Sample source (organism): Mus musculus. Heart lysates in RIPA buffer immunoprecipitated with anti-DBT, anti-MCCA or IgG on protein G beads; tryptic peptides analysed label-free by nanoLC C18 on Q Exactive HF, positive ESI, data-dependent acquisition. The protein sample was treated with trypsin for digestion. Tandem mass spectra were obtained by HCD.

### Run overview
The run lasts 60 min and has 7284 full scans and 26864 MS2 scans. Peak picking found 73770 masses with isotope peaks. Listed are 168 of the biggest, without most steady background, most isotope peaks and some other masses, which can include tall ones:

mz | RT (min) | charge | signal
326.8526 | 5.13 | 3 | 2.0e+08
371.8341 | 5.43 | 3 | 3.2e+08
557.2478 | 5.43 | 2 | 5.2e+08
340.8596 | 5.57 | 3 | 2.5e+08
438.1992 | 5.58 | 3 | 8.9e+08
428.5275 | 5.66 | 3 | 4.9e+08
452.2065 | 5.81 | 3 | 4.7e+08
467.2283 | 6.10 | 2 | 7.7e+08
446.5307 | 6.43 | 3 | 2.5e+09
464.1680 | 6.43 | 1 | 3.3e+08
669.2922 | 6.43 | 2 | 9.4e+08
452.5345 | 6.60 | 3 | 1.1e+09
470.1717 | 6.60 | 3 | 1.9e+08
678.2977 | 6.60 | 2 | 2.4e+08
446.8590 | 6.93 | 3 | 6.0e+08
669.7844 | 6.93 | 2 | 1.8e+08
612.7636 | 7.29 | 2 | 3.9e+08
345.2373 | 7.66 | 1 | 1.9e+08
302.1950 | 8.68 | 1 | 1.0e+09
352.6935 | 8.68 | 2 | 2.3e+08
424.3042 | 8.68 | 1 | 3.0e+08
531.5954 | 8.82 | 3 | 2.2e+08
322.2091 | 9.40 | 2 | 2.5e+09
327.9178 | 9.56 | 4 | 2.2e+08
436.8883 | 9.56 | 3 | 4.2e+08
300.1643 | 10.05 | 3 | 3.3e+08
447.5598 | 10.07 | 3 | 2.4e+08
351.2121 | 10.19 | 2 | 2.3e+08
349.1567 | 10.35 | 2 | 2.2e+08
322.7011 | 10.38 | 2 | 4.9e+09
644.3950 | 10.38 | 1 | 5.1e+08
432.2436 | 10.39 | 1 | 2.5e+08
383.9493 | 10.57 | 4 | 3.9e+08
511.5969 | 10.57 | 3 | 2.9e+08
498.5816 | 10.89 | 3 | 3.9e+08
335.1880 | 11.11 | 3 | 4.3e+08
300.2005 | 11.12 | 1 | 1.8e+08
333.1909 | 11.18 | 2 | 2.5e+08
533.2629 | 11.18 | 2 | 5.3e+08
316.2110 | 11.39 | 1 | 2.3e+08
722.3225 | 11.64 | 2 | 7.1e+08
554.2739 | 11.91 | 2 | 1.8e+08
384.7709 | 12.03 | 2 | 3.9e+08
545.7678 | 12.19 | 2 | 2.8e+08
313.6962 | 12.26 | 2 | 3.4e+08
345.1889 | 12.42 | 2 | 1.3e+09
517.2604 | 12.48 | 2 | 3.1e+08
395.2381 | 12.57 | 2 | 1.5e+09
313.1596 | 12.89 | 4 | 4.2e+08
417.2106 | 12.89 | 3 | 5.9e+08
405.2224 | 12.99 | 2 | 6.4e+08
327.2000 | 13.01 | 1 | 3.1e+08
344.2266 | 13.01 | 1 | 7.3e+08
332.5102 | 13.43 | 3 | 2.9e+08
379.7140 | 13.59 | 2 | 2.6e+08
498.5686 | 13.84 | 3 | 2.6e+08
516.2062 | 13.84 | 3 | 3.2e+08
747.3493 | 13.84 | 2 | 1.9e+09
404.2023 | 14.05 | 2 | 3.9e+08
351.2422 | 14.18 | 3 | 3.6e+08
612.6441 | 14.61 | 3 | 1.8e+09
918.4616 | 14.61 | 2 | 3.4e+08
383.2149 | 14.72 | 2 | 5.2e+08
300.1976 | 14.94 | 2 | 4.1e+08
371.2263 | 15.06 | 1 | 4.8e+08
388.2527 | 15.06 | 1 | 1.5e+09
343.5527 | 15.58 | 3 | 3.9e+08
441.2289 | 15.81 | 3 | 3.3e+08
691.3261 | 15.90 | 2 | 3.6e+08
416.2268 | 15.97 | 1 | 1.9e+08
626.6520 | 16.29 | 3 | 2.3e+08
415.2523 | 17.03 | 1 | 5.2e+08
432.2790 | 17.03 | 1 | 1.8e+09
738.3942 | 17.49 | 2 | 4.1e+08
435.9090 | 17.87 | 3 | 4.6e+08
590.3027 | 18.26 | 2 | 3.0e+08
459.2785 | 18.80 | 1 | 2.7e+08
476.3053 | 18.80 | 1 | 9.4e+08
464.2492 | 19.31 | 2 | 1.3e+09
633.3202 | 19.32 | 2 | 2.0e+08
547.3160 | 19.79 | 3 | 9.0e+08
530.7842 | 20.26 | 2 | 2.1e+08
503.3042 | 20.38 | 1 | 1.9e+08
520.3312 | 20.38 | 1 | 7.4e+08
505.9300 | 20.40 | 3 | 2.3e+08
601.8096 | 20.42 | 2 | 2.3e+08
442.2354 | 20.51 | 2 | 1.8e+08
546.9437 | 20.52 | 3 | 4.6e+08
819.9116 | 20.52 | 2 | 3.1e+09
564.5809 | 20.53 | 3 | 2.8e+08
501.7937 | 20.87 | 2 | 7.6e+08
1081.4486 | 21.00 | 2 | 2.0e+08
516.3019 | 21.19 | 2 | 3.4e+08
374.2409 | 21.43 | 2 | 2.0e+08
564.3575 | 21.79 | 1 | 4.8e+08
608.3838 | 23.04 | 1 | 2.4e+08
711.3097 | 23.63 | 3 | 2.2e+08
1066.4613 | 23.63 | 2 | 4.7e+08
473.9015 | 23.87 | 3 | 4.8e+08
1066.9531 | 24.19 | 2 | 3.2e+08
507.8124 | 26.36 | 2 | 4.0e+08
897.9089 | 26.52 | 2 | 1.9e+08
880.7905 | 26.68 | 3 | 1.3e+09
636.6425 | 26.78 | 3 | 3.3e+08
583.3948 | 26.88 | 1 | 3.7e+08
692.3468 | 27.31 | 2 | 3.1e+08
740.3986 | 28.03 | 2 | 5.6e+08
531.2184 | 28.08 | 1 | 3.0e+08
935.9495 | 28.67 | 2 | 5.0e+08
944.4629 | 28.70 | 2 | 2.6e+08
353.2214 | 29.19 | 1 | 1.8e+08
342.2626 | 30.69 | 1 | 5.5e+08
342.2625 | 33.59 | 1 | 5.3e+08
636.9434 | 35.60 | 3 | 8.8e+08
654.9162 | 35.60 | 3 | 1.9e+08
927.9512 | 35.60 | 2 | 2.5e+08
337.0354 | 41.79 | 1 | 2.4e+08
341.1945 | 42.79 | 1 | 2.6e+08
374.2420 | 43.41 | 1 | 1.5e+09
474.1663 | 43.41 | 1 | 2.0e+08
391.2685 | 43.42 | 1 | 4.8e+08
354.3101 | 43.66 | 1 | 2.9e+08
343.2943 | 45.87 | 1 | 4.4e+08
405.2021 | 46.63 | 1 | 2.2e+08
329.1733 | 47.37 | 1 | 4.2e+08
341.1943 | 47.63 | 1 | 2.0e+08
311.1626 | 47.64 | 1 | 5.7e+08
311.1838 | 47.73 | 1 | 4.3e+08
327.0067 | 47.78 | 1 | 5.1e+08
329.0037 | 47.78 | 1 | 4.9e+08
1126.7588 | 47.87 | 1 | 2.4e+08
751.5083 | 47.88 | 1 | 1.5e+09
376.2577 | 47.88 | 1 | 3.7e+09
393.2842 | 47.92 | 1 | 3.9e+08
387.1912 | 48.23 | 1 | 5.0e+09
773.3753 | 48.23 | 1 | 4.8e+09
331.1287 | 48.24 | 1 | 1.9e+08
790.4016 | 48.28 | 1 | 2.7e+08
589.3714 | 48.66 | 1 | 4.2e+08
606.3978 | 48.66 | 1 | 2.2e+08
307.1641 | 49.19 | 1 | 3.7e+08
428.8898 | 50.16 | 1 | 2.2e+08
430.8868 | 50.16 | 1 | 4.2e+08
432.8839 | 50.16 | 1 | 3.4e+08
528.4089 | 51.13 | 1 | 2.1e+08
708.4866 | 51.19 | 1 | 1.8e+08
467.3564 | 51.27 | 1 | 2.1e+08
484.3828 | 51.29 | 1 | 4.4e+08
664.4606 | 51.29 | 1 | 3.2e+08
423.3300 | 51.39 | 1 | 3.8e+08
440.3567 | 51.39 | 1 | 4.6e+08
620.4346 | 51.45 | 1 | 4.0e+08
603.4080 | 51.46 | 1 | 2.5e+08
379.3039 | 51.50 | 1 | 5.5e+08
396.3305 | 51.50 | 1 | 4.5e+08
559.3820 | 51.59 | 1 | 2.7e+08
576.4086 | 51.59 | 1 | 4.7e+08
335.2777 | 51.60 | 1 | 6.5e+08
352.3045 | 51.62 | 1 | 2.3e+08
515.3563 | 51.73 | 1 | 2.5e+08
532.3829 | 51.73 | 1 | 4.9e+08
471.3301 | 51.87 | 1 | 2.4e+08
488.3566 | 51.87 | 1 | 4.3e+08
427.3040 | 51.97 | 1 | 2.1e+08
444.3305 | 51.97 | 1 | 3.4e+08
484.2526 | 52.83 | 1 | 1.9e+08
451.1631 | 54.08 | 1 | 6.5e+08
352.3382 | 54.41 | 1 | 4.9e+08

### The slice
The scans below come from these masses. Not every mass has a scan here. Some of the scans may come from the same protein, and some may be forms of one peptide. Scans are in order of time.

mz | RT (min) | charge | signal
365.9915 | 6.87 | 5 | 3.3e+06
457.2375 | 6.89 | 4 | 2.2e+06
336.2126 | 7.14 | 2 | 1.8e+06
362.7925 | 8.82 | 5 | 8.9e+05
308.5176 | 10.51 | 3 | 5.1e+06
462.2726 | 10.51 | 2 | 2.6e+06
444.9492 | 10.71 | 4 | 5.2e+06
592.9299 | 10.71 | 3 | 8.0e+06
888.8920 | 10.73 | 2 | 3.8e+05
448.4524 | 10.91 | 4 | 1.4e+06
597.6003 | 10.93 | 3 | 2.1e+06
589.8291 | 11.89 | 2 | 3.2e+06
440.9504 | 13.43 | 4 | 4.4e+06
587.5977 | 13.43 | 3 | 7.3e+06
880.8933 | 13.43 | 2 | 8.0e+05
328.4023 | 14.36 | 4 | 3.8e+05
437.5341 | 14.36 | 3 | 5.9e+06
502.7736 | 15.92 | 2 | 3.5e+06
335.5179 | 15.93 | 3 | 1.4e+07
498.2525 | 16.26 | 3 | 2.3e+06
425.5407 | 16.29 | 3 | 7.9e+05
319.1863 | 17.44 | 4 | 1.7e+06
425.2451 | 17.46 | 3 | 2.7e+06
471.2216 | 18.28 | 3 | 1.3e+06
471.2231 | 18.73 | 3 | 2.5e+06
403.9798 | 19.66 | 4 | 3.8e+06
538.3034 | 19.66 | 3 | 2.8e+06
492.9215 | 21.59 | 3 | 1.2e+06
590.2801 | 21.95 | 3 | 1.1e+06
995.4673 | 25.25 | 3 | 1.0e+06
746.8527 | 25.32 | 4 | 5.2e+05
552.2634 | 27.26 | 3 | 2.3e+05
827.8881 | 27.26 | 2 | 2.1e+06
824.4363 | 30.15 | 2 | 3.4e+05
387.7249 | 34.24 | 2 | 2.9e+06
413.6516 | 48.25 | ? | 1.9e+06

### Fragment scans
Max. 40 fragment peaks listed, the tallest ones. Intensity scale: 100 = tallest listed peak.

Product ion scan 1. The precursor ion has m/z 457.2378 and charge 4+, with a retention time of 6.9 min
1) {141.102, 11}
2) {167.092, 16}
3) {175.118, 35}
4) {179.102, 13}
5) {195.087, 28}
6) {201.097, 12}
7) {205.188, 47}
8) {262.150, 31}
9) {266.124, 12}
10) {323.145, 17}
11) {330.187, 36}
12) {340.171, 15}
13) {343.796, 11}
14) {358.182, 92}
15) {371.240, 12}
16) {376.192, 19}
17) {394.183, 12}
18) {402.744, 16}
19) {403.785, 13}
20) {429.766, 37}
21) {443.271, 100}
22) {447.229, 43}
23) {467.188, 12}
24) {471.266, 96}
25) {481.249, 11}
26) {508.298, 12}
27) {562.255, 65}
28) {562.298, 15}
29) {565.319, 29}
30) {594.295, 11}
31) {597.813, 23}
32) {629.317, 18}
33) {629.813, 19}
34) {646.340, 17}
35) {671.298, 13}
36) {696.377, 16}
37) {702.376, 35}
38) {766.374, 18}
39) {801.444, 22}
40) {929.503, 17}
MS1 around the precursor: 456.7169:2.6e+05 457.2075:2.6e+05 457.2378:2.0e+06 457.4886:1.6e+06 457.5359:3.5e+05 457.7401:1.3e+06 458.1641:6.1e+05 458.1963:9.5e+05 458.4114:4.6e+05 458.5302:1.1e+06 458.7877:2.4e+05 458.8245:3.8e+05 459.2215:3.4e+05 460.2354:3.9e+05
Leading candidate: RGGSLPAGHQVHGHM[+15.9949]LR (prob. 99%)
Matched peaks:
175.118 y_1
266.124 internal AGH
323.145 internal GHQ
330.187 a_4
340.171 b_4-H2O
358.182 b_4
371.240 y_3-CH4SO
394.183 internal AGHQ
443.271 a_5
471.266 b_5
481.249 b_10²⁺
508.298 y_4-CH4SO
562.298 y_10-CH4SO²⁺
565.319 y_5-CH4SO
594.295 y_10²⁺
597.813 y_11-CH4SO²⁺
629.317 y_5
629.813 y_11²⁺
696.377 b_8
702.376 y_6-CH4SO
766.374 y_6
801.444 y_7-CH4SO
929.503 y_8-CH4SO

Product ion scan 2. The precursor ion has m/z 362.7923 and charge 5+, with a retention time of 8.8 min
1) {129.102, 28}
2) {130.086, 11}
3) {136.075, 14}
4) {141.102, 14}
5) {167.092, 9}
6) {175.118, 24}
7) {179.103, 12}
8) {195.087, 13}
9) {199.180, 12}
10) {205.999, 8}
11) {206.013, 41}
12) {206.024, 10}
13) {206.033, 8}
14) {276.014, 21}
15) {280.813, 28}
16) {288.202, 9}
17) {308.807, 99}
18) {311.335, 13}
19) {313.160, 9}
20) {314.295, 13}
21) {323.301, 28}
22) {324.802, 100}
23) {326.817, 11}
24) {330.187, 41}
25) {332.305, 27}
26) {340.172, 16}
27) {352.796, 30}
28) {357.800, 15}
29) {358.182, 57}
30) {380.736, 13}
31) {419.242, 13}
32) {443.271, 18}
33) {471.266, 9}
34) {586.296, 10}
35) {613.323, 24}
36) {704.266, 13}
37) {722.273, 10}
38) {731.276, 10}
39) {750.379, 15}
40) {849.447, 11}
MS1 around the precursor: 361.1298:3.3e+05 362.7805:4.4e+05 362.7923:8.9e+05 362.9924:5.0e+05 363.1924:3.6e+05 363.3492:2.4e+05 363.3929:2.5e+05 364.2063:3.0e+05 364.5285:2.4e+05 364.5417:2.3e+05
Compared with scan 1, this peptide measures about 16.00 Da lighter. The peaks in common include scan 1's b_4, b_5 and y_1. Shifted by that mass, divided by the ion's charge: that scan's y_5 to 613.323, y_6 to 750.379, y_10²⁺ to 586.296.
Leading candidate: RGGSLPAGHQVHGHMLR (prob. 99%)
Matched peaks:
175.118 y_1
288.202 y_2
330.187 a_4
340.172 b_4-H2O
358.182 b_4
419.242 y_3
443.271 a_5
471.266 b_5
586.296 y_10²⁺
613.323 y_5
750.379 y_6
849.447 y_7

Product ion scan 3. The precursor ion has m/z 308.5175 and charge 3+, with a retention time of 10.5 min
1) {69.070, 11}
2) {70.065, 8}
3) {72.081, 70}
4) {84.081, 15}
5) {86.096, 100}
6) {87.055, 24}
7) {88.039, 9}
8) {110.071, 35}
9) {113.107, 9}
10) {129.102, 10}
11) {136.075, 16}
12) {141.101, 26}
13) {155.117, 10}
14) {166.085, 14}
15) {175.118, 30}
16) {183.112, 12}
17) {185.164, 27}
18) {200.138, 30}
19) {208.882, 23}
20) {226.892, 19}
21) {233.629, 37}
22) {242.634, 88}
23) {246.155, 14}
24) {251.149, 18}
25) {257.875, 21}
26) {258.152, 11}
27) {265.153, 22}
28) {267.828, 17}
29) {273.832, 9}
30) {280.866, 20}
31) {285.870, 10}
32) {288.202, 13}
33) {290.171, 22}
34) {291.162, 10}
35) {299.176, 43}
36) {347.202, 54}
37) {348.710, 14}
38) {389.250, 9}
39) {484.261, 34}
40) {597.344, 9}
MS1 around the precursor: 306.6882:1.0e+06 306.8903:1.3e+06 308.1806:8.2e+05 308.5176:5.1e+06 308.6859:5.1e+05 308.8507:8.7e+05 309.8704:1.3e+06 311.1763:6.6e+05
Leading candidate: NLVLHTAR (prob. 99%)
Matched peaks:
72.081 immonium V
86.096 immonium L/I
87.055 a_1
110.071 immonium H
175.118 y_1
200.138 a_2
233.629 y_4-H2O²⁺
242.634 y_4²⁺
246.155 y_2
251.149 internal LH
290.171 y_5-H2O²⁺
299.176 y_5²⁺
347.202 y_3
348.710 y_6²⁺
484.261 y_4
597.344 y_5

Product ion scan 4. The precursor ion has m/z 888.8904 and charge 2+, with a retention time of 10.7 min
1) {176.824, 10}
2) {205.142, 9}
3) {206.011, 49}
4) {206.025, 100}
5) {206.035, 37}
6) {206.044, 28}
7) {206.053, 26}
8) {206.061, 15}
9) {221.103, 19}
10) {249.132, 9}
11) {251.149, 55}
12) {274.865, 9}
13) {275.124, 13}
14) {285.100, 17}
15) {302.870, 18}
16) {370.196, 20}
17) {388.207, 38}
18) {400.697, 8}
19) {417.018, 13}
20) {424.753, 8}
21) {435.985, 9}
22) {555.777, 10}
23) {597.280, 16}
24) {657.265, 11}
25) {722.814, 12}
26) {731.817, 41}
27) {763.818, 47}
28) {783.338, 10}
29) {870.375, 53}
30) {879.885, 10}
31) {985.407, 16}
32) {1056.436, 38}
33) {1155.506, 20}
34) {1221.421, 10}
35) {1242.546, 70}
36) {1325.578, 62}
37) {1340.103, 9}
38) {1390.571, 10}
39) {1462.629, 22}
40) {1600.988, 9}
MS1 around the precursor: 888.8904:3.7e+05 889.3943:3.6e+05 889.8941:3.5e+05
Leading candidate: LHHM[+15.9949]SVADSGEYVC[+57.0215]R (prob. 99%)
Matched peaks:
251.149 b_2
275.124 internal HH
285.100 internal HM[+15.9949]
370.196 b_3-H2O
388.207 b_3
597.280 y_4
731.817 y_13-CH4SO²⁺
763.818 y_13²⁺
783.338 y_6
870.375 y_7
879.885 p-H2O²⁺
985.407 y_8
1056.436 y_9
1155.506 y_10
1242.546 y_11
1325.578 y_12-CH4SO
1462.629 y_13-CH4SO

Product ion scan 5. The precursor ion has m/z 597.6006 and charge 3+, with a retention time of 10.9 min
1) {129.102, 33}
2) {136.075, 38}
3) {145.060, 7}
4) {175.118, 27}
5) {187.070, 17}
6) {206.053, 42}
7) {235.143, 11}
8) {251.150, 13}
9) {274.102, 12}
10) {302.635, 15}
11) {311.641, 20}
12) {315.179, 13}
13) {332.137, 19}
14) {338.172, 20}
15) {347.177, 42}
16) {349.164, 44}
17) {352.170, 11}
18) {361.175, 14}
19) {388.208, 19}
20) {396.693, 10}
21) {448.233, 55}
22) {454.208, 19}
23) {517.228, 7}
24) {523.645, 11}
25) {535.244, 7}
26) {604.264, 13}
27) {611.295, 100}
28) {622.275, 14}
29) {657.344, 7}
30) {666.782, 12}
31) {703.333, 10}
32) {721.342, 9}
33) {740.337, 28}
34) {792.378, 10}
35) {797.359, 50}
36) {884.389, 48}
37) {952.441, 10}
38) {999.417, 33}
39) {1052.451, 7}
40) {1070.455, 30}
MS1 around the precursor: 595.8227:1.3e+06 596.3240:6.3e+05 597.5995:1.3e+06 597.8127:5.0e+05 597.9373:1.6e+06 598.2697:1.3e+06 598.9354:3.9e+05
Against scan 4, this peptide measures about 14.01 Da heavier. Shared peaks include that scan's b_2 and b_3. Moved by the same mass: that scan's y_4 to 611.295, y_6 to 797.359, y_7 to 884.389, y_8 to 999.417, y_9 to 1070.455.
Leading candidate: LHHM[+15.9949]SVADSGEYVC[+71.0371]R (prob. 90%)
Matched peaks:
136.075 immonium Y
145.060 internal SG
175.118 y_1
187.070 internal AD
251.150 b_2
274.102 internal ADS
302.635 b_5-H2O²⁺
311.641 b_5²⁺
332.137 y_2-NH3
349.164 y_2
352.170 b_6-H2O²⁺
361.175 b_6²⁺
388.208 b_3
396.693 b_7²⁺
448.233 y_3
454.208 b_8²⁺
517.228 b_4-H2O
535.244 b_4
604.264 b_5-H2O
611.295 y_4
622.275 b_5
657.344 b_6-CH4SO
703.333 b_6-H2O
721.342 b_6
740.337 y_5
792.378 b_7
797.359 y_6
884.389 y_7
999.417 y_8
1052.451 y_9-H2O
1070.455 y_9

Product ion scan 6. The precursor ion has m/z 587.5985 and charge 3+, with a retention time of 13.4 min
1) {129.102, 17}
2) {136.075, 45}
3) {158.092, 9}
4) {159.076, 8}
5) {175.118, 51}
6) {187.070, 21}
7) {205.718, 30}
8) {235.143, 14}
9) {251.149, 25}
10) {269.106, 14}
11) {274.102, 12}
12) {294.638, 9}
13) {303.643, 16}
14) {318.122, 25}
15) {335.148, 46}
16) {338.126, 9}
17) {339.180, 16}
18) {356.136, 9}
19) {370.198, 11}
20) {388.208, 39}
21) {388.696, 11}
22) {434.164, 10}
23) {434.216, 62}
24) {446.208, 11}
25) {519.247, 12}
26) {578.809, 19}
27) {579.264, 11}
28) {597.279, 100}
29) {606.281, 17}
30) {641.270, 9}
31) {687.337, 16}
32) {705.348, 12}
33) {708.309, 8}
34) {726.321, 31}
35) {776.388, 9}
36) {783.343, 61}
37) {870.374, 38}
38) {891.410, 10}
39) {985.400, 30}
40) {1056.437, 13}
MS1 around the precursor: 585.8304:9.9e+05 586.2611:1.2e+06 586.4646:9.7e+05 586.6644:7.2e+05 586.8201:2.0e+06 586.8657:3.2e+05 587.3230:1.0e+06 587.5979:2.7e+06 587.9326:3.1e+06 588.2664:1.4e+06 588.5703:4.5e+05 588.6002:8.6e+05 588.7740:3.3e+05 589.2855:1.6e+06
Compared with scan 4, this peptide measures about 15.99 Da lighter. Recurring here: that scan's b_2, b_3, y_4, y_6, y_7, y_8 and y_9.
Leading candidate: LHHMSVADSGEYVC[+57.0215]R (prob. 98%)
Matched peaks:
136.075 immonium Y
158.092 y_1-NH3
159.076 internal AD-CO
175.118 y_1
187.070 internal AD
251.149 b_2
269.106 internal HM
274.102 internal ADS
294.638 b_5-H2O²⁺
303.643 b_5²⁺
318.122 y_2-NH3
335.148 y_2
338.126 internal HMS-H2O
356.136 internal HMS
370.198 b_3-H2O
388.208 b_3
388.696 b_7²⁺
434.216 y_3
446.208 b_8²⁺
519.247 b_4
579.264 y_4-H2O
597.279 y_4
606.281 b_5
687.337 b_6-H2O
705.348 b_6
708.309 y_5-H2O
726.321 y_5
776.388 b_7
783.343 y_6
870.374 y_7
891.410 b_8
985.400 y_8
1056.437 y_9

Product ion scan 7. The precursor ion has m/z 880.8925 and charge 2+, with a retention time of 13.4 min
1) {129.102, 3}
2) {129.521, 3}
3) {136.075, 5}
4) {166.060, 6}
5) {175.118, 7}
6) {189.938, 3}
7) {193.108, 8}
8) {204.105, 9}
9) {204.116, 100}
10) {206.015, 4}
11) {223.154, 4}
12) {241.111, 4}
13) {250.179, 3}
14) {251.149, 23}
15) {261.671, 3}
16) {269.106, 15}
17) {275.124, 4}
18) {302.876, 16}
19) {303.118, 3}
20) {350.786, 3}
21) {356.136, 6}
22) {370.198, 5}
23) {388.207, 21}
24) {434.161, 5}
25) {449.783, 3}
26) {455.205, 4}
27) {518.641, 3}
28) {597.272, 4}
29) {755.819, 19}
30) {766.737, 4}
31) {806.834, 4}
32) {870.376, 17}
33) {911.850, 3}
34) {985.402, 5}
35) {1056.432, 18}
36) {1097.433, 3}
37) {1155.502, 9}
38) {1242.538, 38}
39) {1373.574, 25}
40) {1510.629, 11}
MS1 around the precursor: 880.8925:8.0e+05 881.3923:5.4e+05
Same neutral mass as scan 6, in a different charge state and at about the same time. Shared peaks include scan 6's b_2, b_3, y_1, y_4, y_7, y_8 and y_9.
Leading candidate: LHHMSVADSGEYVC[+57.0215]R (prob. 99%)
Matched peaks:
136.075 immonium Y
175.118 y_1
223.154 a_2
241.111 internal HM-CO
251.149 b_2
269.106 internal HM
275.124 internal HH
356.136 internal HMS
370.198 b_3-H2O
388.207 b_3
455.205 internal HMSV
597.272 y_4
755.819 y_13²⁺
870.376 y_7
985.402 y_8
1056.432 y_9
1155.502 y_10
1242.538 y_11
1373.574 y_12
1510.629 y_13

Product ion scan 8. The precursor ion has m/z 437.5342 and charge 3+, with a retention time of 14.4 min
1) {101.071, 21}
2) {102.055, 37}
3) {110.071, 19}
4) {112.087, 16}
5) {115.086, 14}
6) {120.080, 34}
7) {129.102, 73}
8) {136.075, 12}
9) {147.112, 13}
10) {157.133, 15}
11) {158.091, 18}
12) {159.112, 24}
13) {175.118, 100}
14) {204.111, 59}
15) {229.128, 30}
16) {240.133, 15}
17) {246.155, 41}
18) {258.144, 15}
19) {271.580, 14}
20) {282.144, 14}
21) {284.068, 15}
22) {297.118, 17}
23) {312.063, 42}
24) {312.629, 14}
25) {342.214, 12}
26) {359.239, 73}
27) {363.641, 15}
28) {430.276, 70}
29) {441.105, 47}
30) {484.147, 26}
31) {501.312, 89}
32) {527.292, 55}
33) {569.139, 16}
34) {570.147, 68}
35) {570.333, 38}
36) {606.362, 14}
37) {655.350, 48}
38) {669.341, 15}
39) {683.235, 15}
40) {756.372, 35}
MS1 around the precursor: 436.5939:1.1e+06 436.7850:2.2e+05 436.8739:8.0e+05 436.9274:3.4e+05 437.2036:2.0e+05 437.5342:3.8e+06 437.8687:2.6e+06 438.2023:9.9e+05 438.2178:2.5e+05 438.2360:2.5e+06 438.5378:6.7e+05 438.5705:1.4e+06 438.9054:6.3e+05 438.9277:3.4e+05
Leading candidate: KEEELQAALAR + an iron(III) ion in place of three protons (+52.911 Da) (site open) (prob. 90%)
Matched peaks:
101.071 immonium Q
102.055 immonium E
112.087 immonium R-NH3
158.091 y_1-NH3
175.118 y_1
229.128 y_2-NH3
240.133 b_2-H2O
246.155 y_2
258.144 b_2
342.214 y_3-NH3
359.239 y_3
430.276 y_4
501.312 y_5
569.139 b_4

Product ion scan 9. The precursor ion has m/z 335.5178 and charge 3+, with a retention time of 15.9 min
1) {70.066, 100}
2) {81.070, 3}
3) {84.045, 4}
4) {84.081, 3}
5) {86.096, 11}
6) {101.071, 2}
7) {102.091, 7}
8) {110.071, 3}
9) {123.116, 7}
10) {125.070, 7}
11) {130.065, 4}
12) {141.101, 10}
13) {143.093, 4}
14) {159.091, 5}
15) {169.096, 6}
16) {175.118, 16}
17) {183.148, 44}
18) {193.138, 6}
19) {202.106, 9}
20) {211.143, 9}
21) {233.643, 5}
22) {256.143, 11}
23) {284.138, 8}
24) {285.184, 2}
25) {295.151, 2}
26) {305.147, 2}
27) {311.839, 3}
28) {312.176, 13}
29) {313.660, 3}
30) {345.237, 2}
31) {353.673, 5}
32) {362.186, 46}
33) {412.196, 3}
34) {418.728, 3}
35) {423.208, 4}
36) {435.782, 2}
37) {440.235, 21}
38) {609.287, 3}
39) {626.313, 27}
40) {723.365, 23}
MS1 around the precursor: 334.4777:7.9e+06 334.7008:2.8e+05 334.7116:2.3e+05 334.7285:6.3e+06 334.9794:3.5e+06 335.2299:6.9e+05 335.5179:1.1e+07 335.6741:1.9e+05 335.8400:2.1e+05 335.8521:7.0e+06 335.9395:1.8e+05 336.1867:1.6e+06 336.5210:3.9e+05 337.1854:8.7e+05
Leading candidate: APLPWQHR (prob. 99%)
Matched peaks:
70.066 immonium P
84.045 immonium Q-NH3
86.096 immonium L/I
101.071 immonium Q
110.071 immonium H
141.101 a_2
159.091 immonium W
169.096 b_2
175.118 y_1
183.148 internal PL-CO
211.143 internal PL
256.143 internal PW-CO
284.138 internal PW
295.151 y_2-NH3
305.147 y_4-NH3²⁺
311.839 y_7³⁺
312.176 y_2
313.660 y_4²⁺
353.673 y_5-NH3²⁺
362.186 y_5²⁺
412.196 internal PWQ
418.728 y_6²⁺
423.208 y_3-NH3
440.235 y_3
609.287 y_4-NH3
626.313 y_4
723.365 y_5

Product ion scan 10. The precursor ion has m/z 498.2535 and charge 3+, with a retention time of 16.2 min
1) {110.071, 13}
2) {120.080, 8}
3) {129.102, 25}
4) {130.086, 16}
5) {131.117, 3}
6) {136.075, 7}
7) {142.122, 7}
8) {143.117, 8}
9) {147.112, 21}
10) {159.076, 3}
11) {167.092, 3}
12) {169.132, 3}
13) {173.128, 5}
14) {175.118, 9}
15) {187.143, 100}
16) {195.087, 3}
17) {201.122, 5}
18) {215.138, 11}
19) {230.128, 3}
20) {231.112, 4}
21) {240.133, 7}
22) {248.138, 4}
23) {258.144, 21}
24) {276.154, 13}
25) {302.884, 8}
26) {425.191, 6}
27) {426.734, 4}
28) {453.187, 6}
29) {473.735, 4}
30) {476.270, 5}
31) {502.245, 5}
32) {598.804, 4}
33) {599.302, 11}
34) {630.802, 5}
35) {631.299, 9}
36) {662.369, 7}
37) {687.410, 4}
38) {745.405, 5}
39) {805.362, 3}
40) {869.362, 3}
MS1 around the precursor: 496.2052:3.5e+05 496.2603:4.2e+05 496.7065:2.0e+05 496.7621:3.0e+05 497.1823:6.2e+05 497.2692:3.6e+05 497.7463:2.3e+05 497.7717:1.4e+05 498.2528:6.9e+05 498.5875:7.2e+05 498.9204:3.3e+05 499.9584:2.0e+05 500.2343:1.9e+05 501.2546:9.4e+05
Leading candidate: TLQFGHM[+15.9949]SVTVEK (prob. 99%)
Matched peaks:
110.071 immonium H
120.080 immonium F
129.102 y_1-H2O
130.086 y_1-NH3
147.112 y_1
167.092 internal GH-CO
173.128 internal VT-CO
187.143 a_2
195.087 internal GH
201.122 internal VT
215.138 b_2
230.128 y_4-NH3²⁺
258.144 y_2-H2O
276.154 y_2
473.735 y_8²⁺
476.270 y_4
502.245 y_9²⁺
630.802 y_11-H2O²⁺
631.299 y_11-NH3²⁺
662.369 y_6
745.405 y_7-CH4SO

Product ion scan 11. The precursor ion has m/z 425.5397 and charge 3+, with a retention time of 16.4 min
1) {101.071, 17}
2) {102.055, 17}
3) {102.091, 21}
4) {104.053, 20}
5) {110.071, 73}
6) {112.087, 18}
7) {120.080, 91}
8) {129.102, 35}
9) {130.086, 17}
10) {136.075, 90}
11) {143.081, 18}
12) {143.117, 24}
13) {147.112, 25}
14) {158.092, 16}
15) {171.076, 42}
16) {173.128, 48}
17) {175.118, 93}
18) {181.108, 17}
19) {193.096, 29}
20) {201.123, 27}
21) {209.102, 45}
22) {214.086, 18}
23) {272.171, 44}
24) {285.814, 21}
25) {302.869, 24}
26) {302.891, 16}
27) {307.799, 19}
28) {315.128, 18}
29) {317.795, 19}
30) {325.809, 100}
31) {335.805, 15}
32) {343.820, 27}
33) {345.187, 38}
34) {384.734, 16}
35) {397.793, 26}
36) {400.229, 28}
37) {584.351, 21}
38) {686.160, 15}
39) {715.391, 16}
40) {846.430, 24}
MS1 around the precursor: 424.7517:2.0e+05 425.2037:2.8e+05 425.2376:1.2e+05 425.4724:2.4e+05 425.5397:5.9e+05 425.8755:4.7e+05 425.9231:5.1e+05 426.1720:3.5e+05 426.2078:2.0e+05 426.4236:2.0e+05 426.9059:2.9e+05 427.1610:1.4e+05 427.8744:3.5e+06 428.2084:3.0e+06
Leading candidate: GYAHMMAIQPR (prob. 85%)
Matched peaks:
101.071 immonium Q
104.053 immonium M
110.071 immonium H
112.087 immonium R-NH3
136.075 immonium Y
158.092 y_1-NH3
175.118 y_1
193.096 a_2
272.171 y_2
400.229 y_3
584.351 y_5
715.391 y_6
846.430 y_7

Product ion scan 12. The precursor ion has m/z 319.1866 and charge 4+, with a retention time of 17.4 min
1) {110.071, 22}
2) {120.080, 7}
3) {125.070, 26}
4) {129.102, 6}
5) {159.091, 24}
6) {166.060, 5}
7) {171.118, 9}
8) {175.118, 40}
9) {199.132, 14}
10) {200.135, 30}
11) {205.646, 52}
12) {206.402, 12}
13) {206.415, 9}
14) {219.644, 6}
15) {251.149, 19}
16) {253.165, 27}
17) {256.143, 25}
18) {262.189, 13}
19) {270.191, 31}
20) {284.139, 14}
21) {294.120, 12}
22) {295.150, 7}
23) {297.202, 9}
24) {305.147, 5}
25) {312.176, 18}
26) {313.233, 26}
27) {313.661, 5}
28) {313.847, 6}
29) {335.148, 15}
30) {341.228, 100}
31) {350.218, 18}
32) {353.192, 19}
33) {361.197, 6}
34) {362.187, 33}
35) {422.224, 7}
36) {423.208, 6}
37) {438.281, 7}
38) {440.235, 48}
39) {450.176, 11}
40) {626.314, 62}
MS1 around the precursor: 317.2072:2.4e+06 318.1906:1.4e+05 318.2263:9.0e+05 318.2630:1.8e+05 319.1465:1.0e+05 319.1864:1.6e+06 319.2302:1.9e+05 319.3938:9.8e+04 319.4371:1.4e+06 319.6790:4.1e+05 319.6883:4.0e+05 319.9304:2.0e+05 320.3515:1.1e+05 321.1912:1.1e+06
Relative to scan 9, the neutral mass is about 269.19 Da heavier. Recurring here: that scan's y_1, y_2, y_3, y_4, y_4²⁺ and y_5²⁺. Shifted by that mass: scan 9's b_2 to 438.281 (b_4 here).
Leading candidate: LRAPLPWQHR (prob. 99%)
Matched peaks:
110.071 immonium H
159.091 immonium W
171.118 b_3²⁺
175.118 y_1
219.644 b_4²⁺
253.165 b_2-NH3
256.143 internal PW-CO
270.191 b_2
284.139 internal PW
295.150 y_2-NH3
305.147 y_4-NH3²⁺
312.176 y_2
313.233 a_3
313.661 y_4²⁺
341.228 b_3
362.187 y_5²⁺
422.224 y_3-H2O
423.208 y_3-NH3
438.281 b_4
440.235 y_3
626.314 y_4

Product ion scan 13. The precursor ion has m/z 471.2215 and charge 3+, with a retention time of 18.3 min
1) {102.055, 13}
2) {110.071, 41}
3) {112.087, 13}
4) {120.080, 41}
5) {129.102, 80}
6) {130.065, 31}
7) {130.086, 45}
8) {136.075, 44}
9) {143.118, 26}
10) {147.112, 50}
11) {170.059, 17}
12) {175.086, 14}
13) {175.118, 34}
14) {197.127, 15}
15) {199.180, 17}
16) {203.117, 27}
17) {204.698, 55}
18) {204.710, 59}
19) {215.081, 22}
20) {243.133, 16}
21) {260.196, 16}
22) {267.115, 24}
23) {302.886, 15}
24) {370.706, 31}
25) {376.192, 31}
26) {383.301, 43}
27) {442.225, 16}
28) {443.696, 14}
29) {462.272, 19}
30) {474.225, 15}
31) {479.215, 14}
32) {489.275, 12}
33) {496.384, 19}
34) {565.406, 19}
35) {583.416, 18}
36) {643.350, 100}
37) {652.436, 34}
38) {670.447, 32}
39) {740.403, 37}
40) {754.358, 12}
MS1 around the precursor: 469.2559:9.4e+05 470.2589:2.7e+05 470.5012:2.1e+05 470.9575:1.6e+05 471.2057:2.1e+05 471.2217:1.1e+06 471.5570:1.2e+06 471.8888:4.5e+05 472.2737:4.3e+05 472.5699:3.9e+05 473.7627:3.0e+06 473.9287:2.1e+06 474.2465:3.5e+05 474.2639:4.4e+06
Leading candidate: M[+15.9949]FGLM[+15.9949]NSHAMLK (prob. 85%)
Matched peaks:
110.071 immonium H
120.080 immonium F
129.102 y_1-H2O
130.086 y_1-NH3
147.112 y_1
260.196 y_2
267.115 a_2
442.225 y_8-CH4SO²⁺
462.272 y_4
474.225 y_8²⁺

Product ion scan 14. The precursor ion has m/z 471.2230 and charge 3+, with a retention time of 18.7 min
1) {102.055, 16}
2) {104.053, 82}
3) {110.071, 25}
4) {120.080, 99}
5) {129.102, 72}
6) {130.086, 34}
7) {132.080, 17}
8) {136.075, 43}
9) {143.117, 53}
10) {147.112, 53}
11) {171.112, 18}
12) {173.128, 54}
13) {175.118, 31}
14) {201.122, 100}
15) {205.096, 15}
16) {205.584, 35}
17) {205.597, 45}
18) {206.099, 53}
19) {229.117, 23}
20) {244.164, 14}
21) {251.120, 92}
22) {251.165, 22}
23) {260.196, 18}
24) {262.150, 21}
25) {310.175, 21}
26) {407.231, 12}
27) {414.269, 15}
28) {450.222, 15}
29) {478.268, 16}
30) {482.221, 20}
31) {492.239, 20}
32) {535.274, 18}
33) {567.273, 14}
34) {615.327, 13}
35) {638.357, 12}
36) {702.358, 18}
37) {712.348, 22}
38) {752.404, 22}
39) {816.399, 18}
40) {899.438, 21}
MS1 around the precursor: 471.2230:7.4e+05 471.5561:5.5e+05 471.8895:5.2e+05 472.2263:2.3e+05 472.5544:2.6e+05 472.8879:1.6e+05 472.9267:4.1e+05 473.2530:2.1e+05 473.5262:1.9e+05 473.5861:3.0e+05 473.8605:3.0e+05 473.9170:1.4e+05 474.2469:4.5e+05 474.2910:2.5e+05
Leading candidate: MFGLM[+15.9949]NSHAM[+15.9949]LK (prob. 99%)
Matched peaks:
104.053 immonium M
110.071 immonium H
120.080 immonium F
129.102 y_1-H2O
130.086 y_1-NH3
147.112 y_1
251.120 a_2
260.196 y_2
407.231 y_3
414.269 y_4-CH4SO
450.222 y_8-CH4SO²⁺
478.268 y_4
482.221 y_8²⁺
535.274 y_10-CH4SO²⁺
567.273 y_10²⁺
615.327 y_5
638.357 y_6-CH4SO
702.358 y_6
752.404 y_7-CH4SO
816.399 y_7
899.438 y_8-CH4SO

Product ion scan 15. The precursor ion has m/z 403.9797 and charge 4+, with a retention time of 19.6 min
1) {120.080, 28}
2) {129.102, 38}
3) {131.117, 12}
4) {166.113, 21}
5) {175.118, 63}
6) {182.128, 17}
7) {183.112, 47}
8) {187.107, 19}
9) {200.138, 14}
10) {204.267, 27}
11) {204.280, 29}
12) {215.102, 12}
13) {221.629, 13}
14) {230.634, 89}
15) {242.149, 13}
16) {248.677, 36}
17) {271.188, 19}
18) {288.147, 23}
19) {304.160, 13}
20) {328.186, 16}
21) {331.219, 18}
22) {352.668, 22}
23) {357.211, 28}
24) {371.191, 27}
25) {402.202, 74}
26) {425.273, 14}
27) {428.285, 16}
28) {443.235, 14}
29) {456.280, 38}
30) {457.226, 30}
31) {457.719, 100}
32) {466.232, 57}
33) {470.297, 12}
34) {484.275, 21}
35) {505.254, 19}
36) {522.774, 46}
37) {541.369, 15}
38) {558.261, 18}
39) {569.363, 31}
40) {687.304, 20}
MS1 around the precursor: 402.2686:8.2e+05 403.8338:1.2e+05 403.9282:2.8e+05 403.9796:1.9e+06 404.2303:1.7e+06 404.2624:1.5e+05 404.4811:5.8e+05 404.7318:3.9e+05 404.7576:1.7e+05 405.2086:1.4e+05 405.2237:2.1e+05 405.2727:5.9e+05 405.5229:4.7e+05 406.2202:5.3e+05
Leading candidate: LKDVLLQVEDERR (prob. 99%)
Matched peaks:
166.113 y_2²⁺
175.118 y_1
187.107 internal DV-CO
215.102 internal DV
221.629 y_3-H2O²⁺
230.634 y_3²⁺
242.149 internal LQ
288.147 y_4²⁺
328.186 internal DVL
331.219 y_2
352.668 y_5²⁺
357.211 b_3
402.202 y_6²⁺
428.285 a_4
443.235 y_3-NH3
456.280 b_4
457.226 y_7-H2O²⁺
457.719 y_7-NH3²⁺
466.232 y_7²⁺
522.774 y_8²⁺
541.369 a_5
558.261 y_4-NH3
569.363 b_5
687.304 y_5-NH3

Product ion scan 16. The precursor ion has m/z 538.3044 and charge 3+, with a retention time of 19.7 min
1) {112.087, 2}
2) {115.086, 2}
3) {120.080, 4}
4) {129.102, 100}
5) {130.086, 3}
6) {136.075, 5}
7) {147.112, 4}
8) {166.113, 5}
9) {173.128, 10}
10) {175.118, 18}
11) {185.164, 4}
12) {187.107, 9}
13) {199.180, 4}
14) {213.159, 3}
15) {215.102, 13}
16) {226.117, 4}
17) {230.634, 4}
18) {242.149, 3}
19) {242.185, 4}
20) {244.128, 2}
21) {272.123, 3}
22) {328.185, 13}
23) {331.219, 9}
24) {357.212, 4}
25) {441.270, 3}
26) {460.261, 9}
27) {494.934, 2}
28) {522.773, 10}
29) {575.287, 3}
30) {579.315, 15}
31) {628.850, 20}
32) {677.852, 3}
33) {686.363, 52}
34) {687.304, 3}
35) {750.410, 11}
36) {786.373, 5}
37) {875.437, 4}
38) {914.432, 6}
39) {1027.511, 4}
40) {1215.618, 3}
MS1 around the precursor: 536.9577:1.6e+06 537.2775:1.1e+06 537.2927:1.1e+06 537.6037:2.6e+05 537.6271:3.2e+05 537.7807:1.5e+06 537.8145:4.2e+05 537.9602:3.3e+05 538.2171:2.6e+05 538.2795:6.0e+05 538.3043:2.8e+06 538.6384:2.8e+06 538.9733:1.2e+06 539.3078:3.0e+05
The same neutral mass as scan 15, at another charge and at about the same time. Shared peaks include scan 15's b_3, y_1, y_2, y_2²⁺, y_3²⁺ and y_8²⁺.
Leading candidate: LKDVLLQVEDERR (prob. 99%)
Matched peaks:
112.087 immonium R-NH3
166.113 y_2²⁺
175.118 y_1
185.164 internal VL-CO
187.107 internal DV-CO
213.159 internal VL
215.102 internal DV
230.634 y_3²⁺
242.149 internal LQ
242.185 b_2
244.128 internal KD
328.185 internal DVL
331.219 y_2
357.212 b_3
441.270 internal DVLL
460.261 y_3
522.773 y_8²⁺
575.287 y_4
579.315 y_9²⁺
628.850 y_10²⁺
677.852 y_11-NH3²⁺
686.363 y_11²⁺
687.304 y_5-NH3
750.410 y_12²⁺
786.373 y_6-NH3
914.432 y_7-NH3
1027.511 y_8-NH3

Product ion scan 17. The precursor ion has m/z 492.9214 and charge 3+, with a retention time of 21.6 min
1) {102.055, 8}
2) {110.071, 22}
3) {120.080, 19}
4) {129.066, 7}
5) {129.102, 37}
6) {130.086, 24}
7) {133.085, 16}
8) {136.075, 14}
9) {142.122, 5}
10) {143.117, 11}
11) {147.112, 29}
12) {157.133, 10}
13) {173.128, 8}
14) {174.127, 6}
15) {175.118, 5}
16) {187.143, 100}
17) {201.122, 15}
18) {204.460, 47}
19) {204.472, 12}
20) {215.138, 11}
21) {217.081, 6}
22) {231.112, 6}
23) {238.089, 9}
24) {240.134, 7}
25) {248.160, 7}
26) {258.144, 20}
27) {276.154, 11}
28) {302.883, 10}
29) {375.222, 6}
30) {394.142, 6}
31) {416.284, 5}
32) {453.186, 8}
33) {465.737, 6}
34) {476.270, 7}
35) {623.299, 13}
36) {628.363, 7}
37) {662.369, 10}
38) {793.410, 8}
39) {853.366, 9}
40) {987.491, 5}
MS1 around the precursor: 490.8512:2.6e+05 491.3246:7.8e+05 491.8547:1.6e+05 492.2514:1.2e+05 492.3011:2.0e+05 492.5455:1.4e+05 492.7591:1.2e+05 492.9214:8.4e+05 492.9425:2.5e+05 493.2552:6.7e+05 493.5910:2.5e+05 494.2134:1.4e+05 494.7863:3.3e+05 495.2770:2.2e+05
Relative to scan 10, the neutral mass is about 16.00 Da lighter. Recurring here: that scan's b_2, y_1, y_2, y_4 and y_6. Shifted by that mass, divided by the ion's charge: scan 10's y_8²⁺ to 465.737.
Leading candidate: TLQFGHMSVTVEK (prob. 99%)
Matched peaks:
102.055 immonium E
110.071 immonium H
120.080 immonium F
129.102 y_1-H2O
130.086 y_1-NH3
147.112 y_1
173.128 internal VT-CO
187.143 a_2
201.122 internal VT
215.138 b_2
258.144 y_2-H2O
276.154 y_2
375.222 y_3
465.737 y_8²⁺
476.270 y_4
623.299 y_11-NH3²⁺
662.369 y_6
793.410 y_7
987.491 y_9

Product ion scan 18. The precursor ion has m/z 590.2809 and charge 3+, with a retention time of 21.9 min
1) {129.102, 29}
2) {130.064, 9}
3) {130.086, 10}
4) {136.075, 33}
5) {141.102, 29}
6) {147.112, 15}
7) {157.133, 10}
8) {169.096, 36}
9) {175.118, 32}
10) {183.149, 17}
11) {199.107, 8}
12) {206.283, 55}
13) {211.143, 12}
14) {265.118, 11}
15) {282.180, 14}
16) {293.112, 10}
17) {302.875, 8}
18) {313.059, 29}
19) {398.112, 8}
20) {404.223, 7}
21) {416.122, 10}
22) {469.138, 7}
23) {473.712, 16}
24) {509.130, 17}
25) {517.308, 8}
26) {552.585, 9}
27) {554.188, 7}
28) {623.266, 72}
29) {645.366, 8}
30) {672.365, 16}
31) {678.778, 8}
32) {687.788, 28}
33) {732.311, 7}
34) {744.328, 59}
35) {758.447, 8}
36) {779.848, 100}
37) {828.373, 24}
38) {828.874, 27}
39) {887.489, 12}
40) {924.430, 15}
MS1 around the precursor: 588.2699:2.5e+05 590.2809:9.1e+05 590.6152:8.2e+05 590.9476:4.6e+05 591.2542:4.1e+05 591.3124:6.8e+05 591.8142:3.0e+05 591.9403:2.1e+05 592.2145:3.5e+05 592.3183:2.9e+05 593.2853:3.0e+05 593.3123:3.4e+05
Leading candidate: LPAIEPSDQGQYLC[+57.0215]R with a sodium ion in place of a proton (+21.982 Da); the site is not settled (prob. 90%)
Matched peaks:
136.075 immonium Y
141.102 internal PA-CO
169.096 internal PA
175.118 y_1
183.149 a_2
211.143 b_2
282.180 b_3
552.585 y_14³⁺
623.266 y_10²⁺
678.778 y_11-H2O²⁺
687.788 y_11²⁺
744.328 y_12²⁺
779.848 y_13²⁺
828.373 y_14²⁺
828.874 y_14²⁺ isotope
924.430 y_7

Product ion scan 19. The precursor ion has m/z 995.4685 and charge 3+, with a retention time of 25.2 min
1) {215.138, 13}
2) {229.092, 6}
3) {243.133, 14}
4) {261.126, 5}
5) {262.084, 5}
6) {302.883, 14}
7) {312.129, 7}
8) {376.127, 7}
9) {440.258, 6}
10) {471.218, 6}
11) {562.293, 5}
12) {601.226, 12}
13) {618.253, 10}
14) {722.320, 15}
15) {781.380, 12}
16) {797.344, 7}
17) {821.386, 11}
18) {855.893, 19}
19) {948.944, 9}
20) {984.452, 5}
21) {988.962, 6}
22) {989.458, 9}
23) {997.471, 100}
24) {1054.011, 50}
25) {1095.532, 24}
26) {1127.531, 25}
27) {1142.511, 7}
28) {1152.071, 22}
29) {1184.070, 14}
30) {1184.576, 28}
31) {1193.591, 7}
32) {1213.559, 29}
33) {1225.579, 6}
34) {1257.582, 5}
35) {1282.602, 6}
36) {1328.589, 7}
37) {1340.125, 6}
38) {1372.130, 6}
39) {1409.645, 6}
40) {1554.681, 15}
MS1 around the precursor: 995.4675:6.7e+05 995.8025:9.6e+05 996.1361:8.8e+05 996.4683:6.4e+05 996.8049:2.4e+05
Leading candidate: LENNM[+15.9949]LM[+15.9949]LPSVRPEDAGTYVC[+57.0215]TATNR (prob. 99%)
Matched peaks:
215.138 a_2
229.092 internal NN
243.133 b_2
261.126 internal M[+15.9949]L
262.084 internal NM[+15.9949]
376.127 internal NNM[+15.9949]
440.258 internal PSVR
471.218 b_4
562.293 y_5
601.226 b_5-NH3
618.253 b_5
722.320 y_6
821.386 y_7
855.893 y_15²⁺
948.944 y_17²⁺
984.452 y_8
988.962 y_18-NH3²⁺
989.458 p-H2O³⁺
997.471 y_18²⁺
1054.011 y_19²⁺
1095.532 y_20-CH4SO²⁺
1127.531 y_20²⁺
1142.511 y_10
1152.071 y_21-CH4SO²⁺
1184.070 y_21²⁺
1184.576 y_21²⁺ isotope
1213.559 y_11
1257.582 y_22²⁺
1328.589 y_12
1554.681 y_14

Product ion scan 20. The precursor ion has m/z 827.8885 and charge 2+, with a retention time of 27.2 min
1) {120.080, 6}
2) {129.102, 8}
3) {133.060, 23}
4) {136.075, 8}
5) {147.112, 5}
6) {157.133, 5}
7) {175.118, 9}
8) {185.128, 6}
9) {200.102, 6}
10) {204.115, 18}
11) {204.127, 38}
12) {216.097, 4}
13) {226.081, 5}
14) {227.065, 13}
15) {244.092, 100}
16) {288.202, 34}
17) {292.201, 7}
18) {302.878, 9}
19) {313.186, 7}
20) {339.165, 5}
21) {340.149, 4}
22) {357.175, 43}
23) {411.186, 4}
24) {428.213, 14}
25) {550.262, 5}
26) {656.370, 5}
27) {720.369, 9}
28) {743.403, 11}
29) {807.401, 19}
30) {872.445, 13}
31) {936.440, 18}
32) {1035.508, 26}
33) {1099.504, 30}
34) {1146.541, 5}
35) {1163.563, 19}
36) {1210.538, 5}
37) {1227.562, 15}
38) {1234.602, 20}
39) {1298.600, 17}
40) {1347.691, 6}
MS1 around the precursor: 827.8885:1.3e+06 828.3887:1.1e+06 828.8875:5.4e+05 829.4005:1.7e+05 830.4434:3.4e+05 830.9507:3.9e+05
Leading candidate: DQLAQYESGLM[+15.9949]DLR (prob. 99%)
Matched peaks:
136.075 immonium Y
157.133 internal LA-CO
175.118 y_1
185.128 internal LA
200.102 internal AQ
216.097 a_2
226.081 b_2-H2O
227.065 b_2-NH3
244.092 b_2
288.202 y_2
313.186 internal QLA
339.165 b_3-H2O
340.149 b_3-NH3
357.175 b_3
411.186 b_4-NH3
428.213 b_4
550.262 y_4
656.370 y_6-CH4SO
720.369 y_6
743.403 y_7-CH4SO
807.401 y_7
872.445 y_8-CH4SO
936.440 y_8
1035.508 y_9-CH4SO
1099.504 y_9
1163.563 y_10-CH4SO
1210.538 y_10-NH3
1227.562 y_10
1234.602 y_11-CH4SO
1298.600 y_11
1347.691 y_12-CH4SO

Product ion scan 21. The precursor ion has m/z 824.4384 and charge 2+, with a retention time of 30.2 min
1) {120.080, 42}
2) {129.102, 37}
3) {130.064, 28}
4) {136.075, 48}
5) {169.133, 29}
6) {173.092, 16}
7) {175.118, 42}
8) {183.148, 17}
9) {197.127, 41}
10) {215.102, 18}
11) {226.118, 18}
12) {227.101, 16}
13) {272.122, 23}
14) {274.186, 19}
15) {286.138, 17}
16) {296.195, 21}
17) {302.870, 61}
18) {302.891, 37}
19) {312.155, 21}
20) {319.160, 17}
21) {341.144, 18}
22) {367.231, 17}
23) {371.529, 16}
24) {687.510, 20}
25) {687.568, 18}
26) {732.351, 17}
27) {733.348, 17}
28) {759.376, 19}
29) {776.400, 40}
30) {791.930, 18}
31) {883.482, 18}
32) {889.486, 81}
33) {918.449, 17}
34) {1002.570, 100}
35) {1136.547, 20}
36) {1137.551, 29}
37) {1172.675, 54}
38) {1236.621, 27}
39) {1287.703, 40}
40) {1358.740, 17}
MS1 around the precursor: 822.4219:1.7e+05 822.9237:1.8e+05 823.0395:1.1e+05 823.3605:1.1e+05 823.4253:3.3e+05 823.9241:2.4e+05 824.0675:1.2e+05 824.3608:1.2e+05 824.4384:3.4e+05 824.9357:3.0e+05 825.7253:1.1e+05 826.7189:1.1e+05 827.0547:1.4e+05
Leading candidate: TSTADGLLLW[+31.9898]QGVVR (prob. 85%)
Matched peaks:
175.118 y_1
272.122 b_3-H2O
274.186 y_2
286.138 internal DGL
776.400 y_6
889.486 y_7
1002.570 y_8
1172.675 y_10
1287.703 y_11
1358.740 y_12

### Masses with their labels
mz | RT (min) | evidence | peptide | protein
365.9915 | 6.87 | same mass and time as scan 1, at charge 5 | RGGSLPAGHQVHGHM[+15.9949]LR | Hspg2
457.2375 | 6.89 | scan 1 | RGGSLPAGHQVHGHM[+15.9949]LR | Hspg2
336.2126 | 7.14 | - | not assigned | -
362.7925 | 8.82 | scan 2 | RGGSLPAGHQVHGHMLR | Hspg2
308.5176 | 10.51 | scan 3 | NLVLHTAR | Hspg2
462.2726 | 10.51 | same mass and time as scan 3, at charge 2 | NLVLHTAR | Hspg2
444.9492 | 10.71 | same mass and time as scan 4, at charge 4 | LHHM[+15.9949]SVADSGEYVC[+57.0215]R | Hspg2
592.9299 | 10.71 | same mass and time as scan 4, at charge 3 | LHHM[+15.9949]SVADSGEYVC[+57.0215]R | Hspg2
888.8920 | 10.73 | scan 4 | LHHM[+15.9949]SVADSGEYVC[+57.0215]R | Hspg2
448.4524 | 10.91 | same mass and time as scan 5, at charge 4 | LHHM[+15.9949]SVADSGEYVC[+71.0371]R | Hspg2
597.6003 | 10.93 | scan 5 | LHHM[+15.9949]SVADSGEYVC[+71.0371]R | Hspg2
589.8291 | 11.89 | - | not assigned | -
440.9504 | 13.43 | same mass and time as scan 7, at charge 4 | LHHMSVADSGEYVC[+57.0215]R | Hspg2
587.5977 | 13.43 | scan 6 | LHHMSVADSGEYVC[+57.0215]R | Hspg2
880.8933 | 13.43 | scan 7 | LHHMSVADSGEYVC[+57.0215]R | Hspg2
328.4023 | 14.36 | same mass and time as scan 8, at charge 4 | KEEELQAALAR and an iron(III) ion in place of three protons (+52.911 Da), position not fixed by the fragments | Myh9 (or a close relative)
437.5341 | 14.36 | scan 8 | KEEELQAALAR + an iron(III) ion in place of three protons (+52.911 Da) (site open) | Myh9 (or a close relative)
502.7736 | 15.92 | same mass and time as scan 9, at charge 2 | APLPWQHR | Hspg2
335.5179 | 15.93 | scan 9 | APLPWQHR | Hspg2
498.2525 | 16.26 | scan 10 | TLQFGHM[+15.9949]SVTVEK | Lama5
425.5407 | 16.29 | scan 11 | GYAHMMAIQPR | Lama5
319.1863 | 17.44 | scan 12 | LRAPLPWQHR | Hspg2
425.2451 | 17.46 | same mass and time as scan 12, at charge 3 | LRAPLPWQHR | Hspg2
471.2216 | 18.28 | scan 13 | M[+15.9949]FGLM[+15.9949]NSHAMLK | Hspg2
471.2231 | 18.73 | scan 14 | MFGLM[+15.9949]NSHAM[+15.9949]LK | Hspg2
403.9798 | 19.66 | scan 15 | LKDVLLQVEDERR | Myh9
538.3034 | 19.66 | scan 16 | LKDVLLQVEDERR | Myh9
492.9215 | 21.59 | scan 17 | TLQFGHMSVTVEK | Lama5
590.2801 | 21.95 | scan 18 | LPAIEPSDQGQYLC[+57.0215]R plus a sodium ion in place of a proton (+21.982 Da), site not determined | Hspg2
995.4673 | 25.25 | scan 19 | LENNM[+15.9949]LM[+15.9949]LPSVRPEDAGTYVC[+57.0215]TATNR | Hspg2
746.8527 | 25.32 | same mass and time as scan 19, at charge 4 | LENNM[+15.9949]LM[+15.9949]LPSVRPEDAGTYVC[+57.0215]TATNR | Hspg2
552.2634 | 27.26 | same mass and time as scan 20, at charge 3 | DQLAQYESGLM[+15.9949]DLR | Lama5
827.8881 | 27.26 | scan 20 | DQLAQYESGLM[+15.9949]DLR | Lama5
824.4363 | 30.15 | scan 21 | TSTADGLLLW[+31.9898]QGVVR | Hspg2
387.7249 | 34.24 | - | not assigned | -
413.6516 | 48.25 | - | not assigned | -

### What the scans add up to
- Scans 1, 2, 3, 4, 5, 6, 7, 9, 12, 13, 14, 18, 19 and 21: 9 peptides of Basement membrane-specific heparan sulfate proteoglycan core protein (Hspg2, Q05793). These scans cover residues 1919-1933, 2008-2022, 2185-2201, 2481-2492, 2569-2578, 2942-2967, 3553-3567 and 3674-3681 of its 3707 residues.
- Scans 8, 15 and 16: 2 peptides of Myosin-9 (Myh9, Q8VDD5). These scans cover residues 1081-1091 and 1844-1856 of its 1960 residues. 1 of the peptides could also come from a close relative.
- Scans 10, 11, 17 and 20: 3 peptides of Laminin subunit alpha-5 (Lama5, Q61001). These scans cover residues 910-920, 2374-2387 and 2840-2852 of its 3718 residues.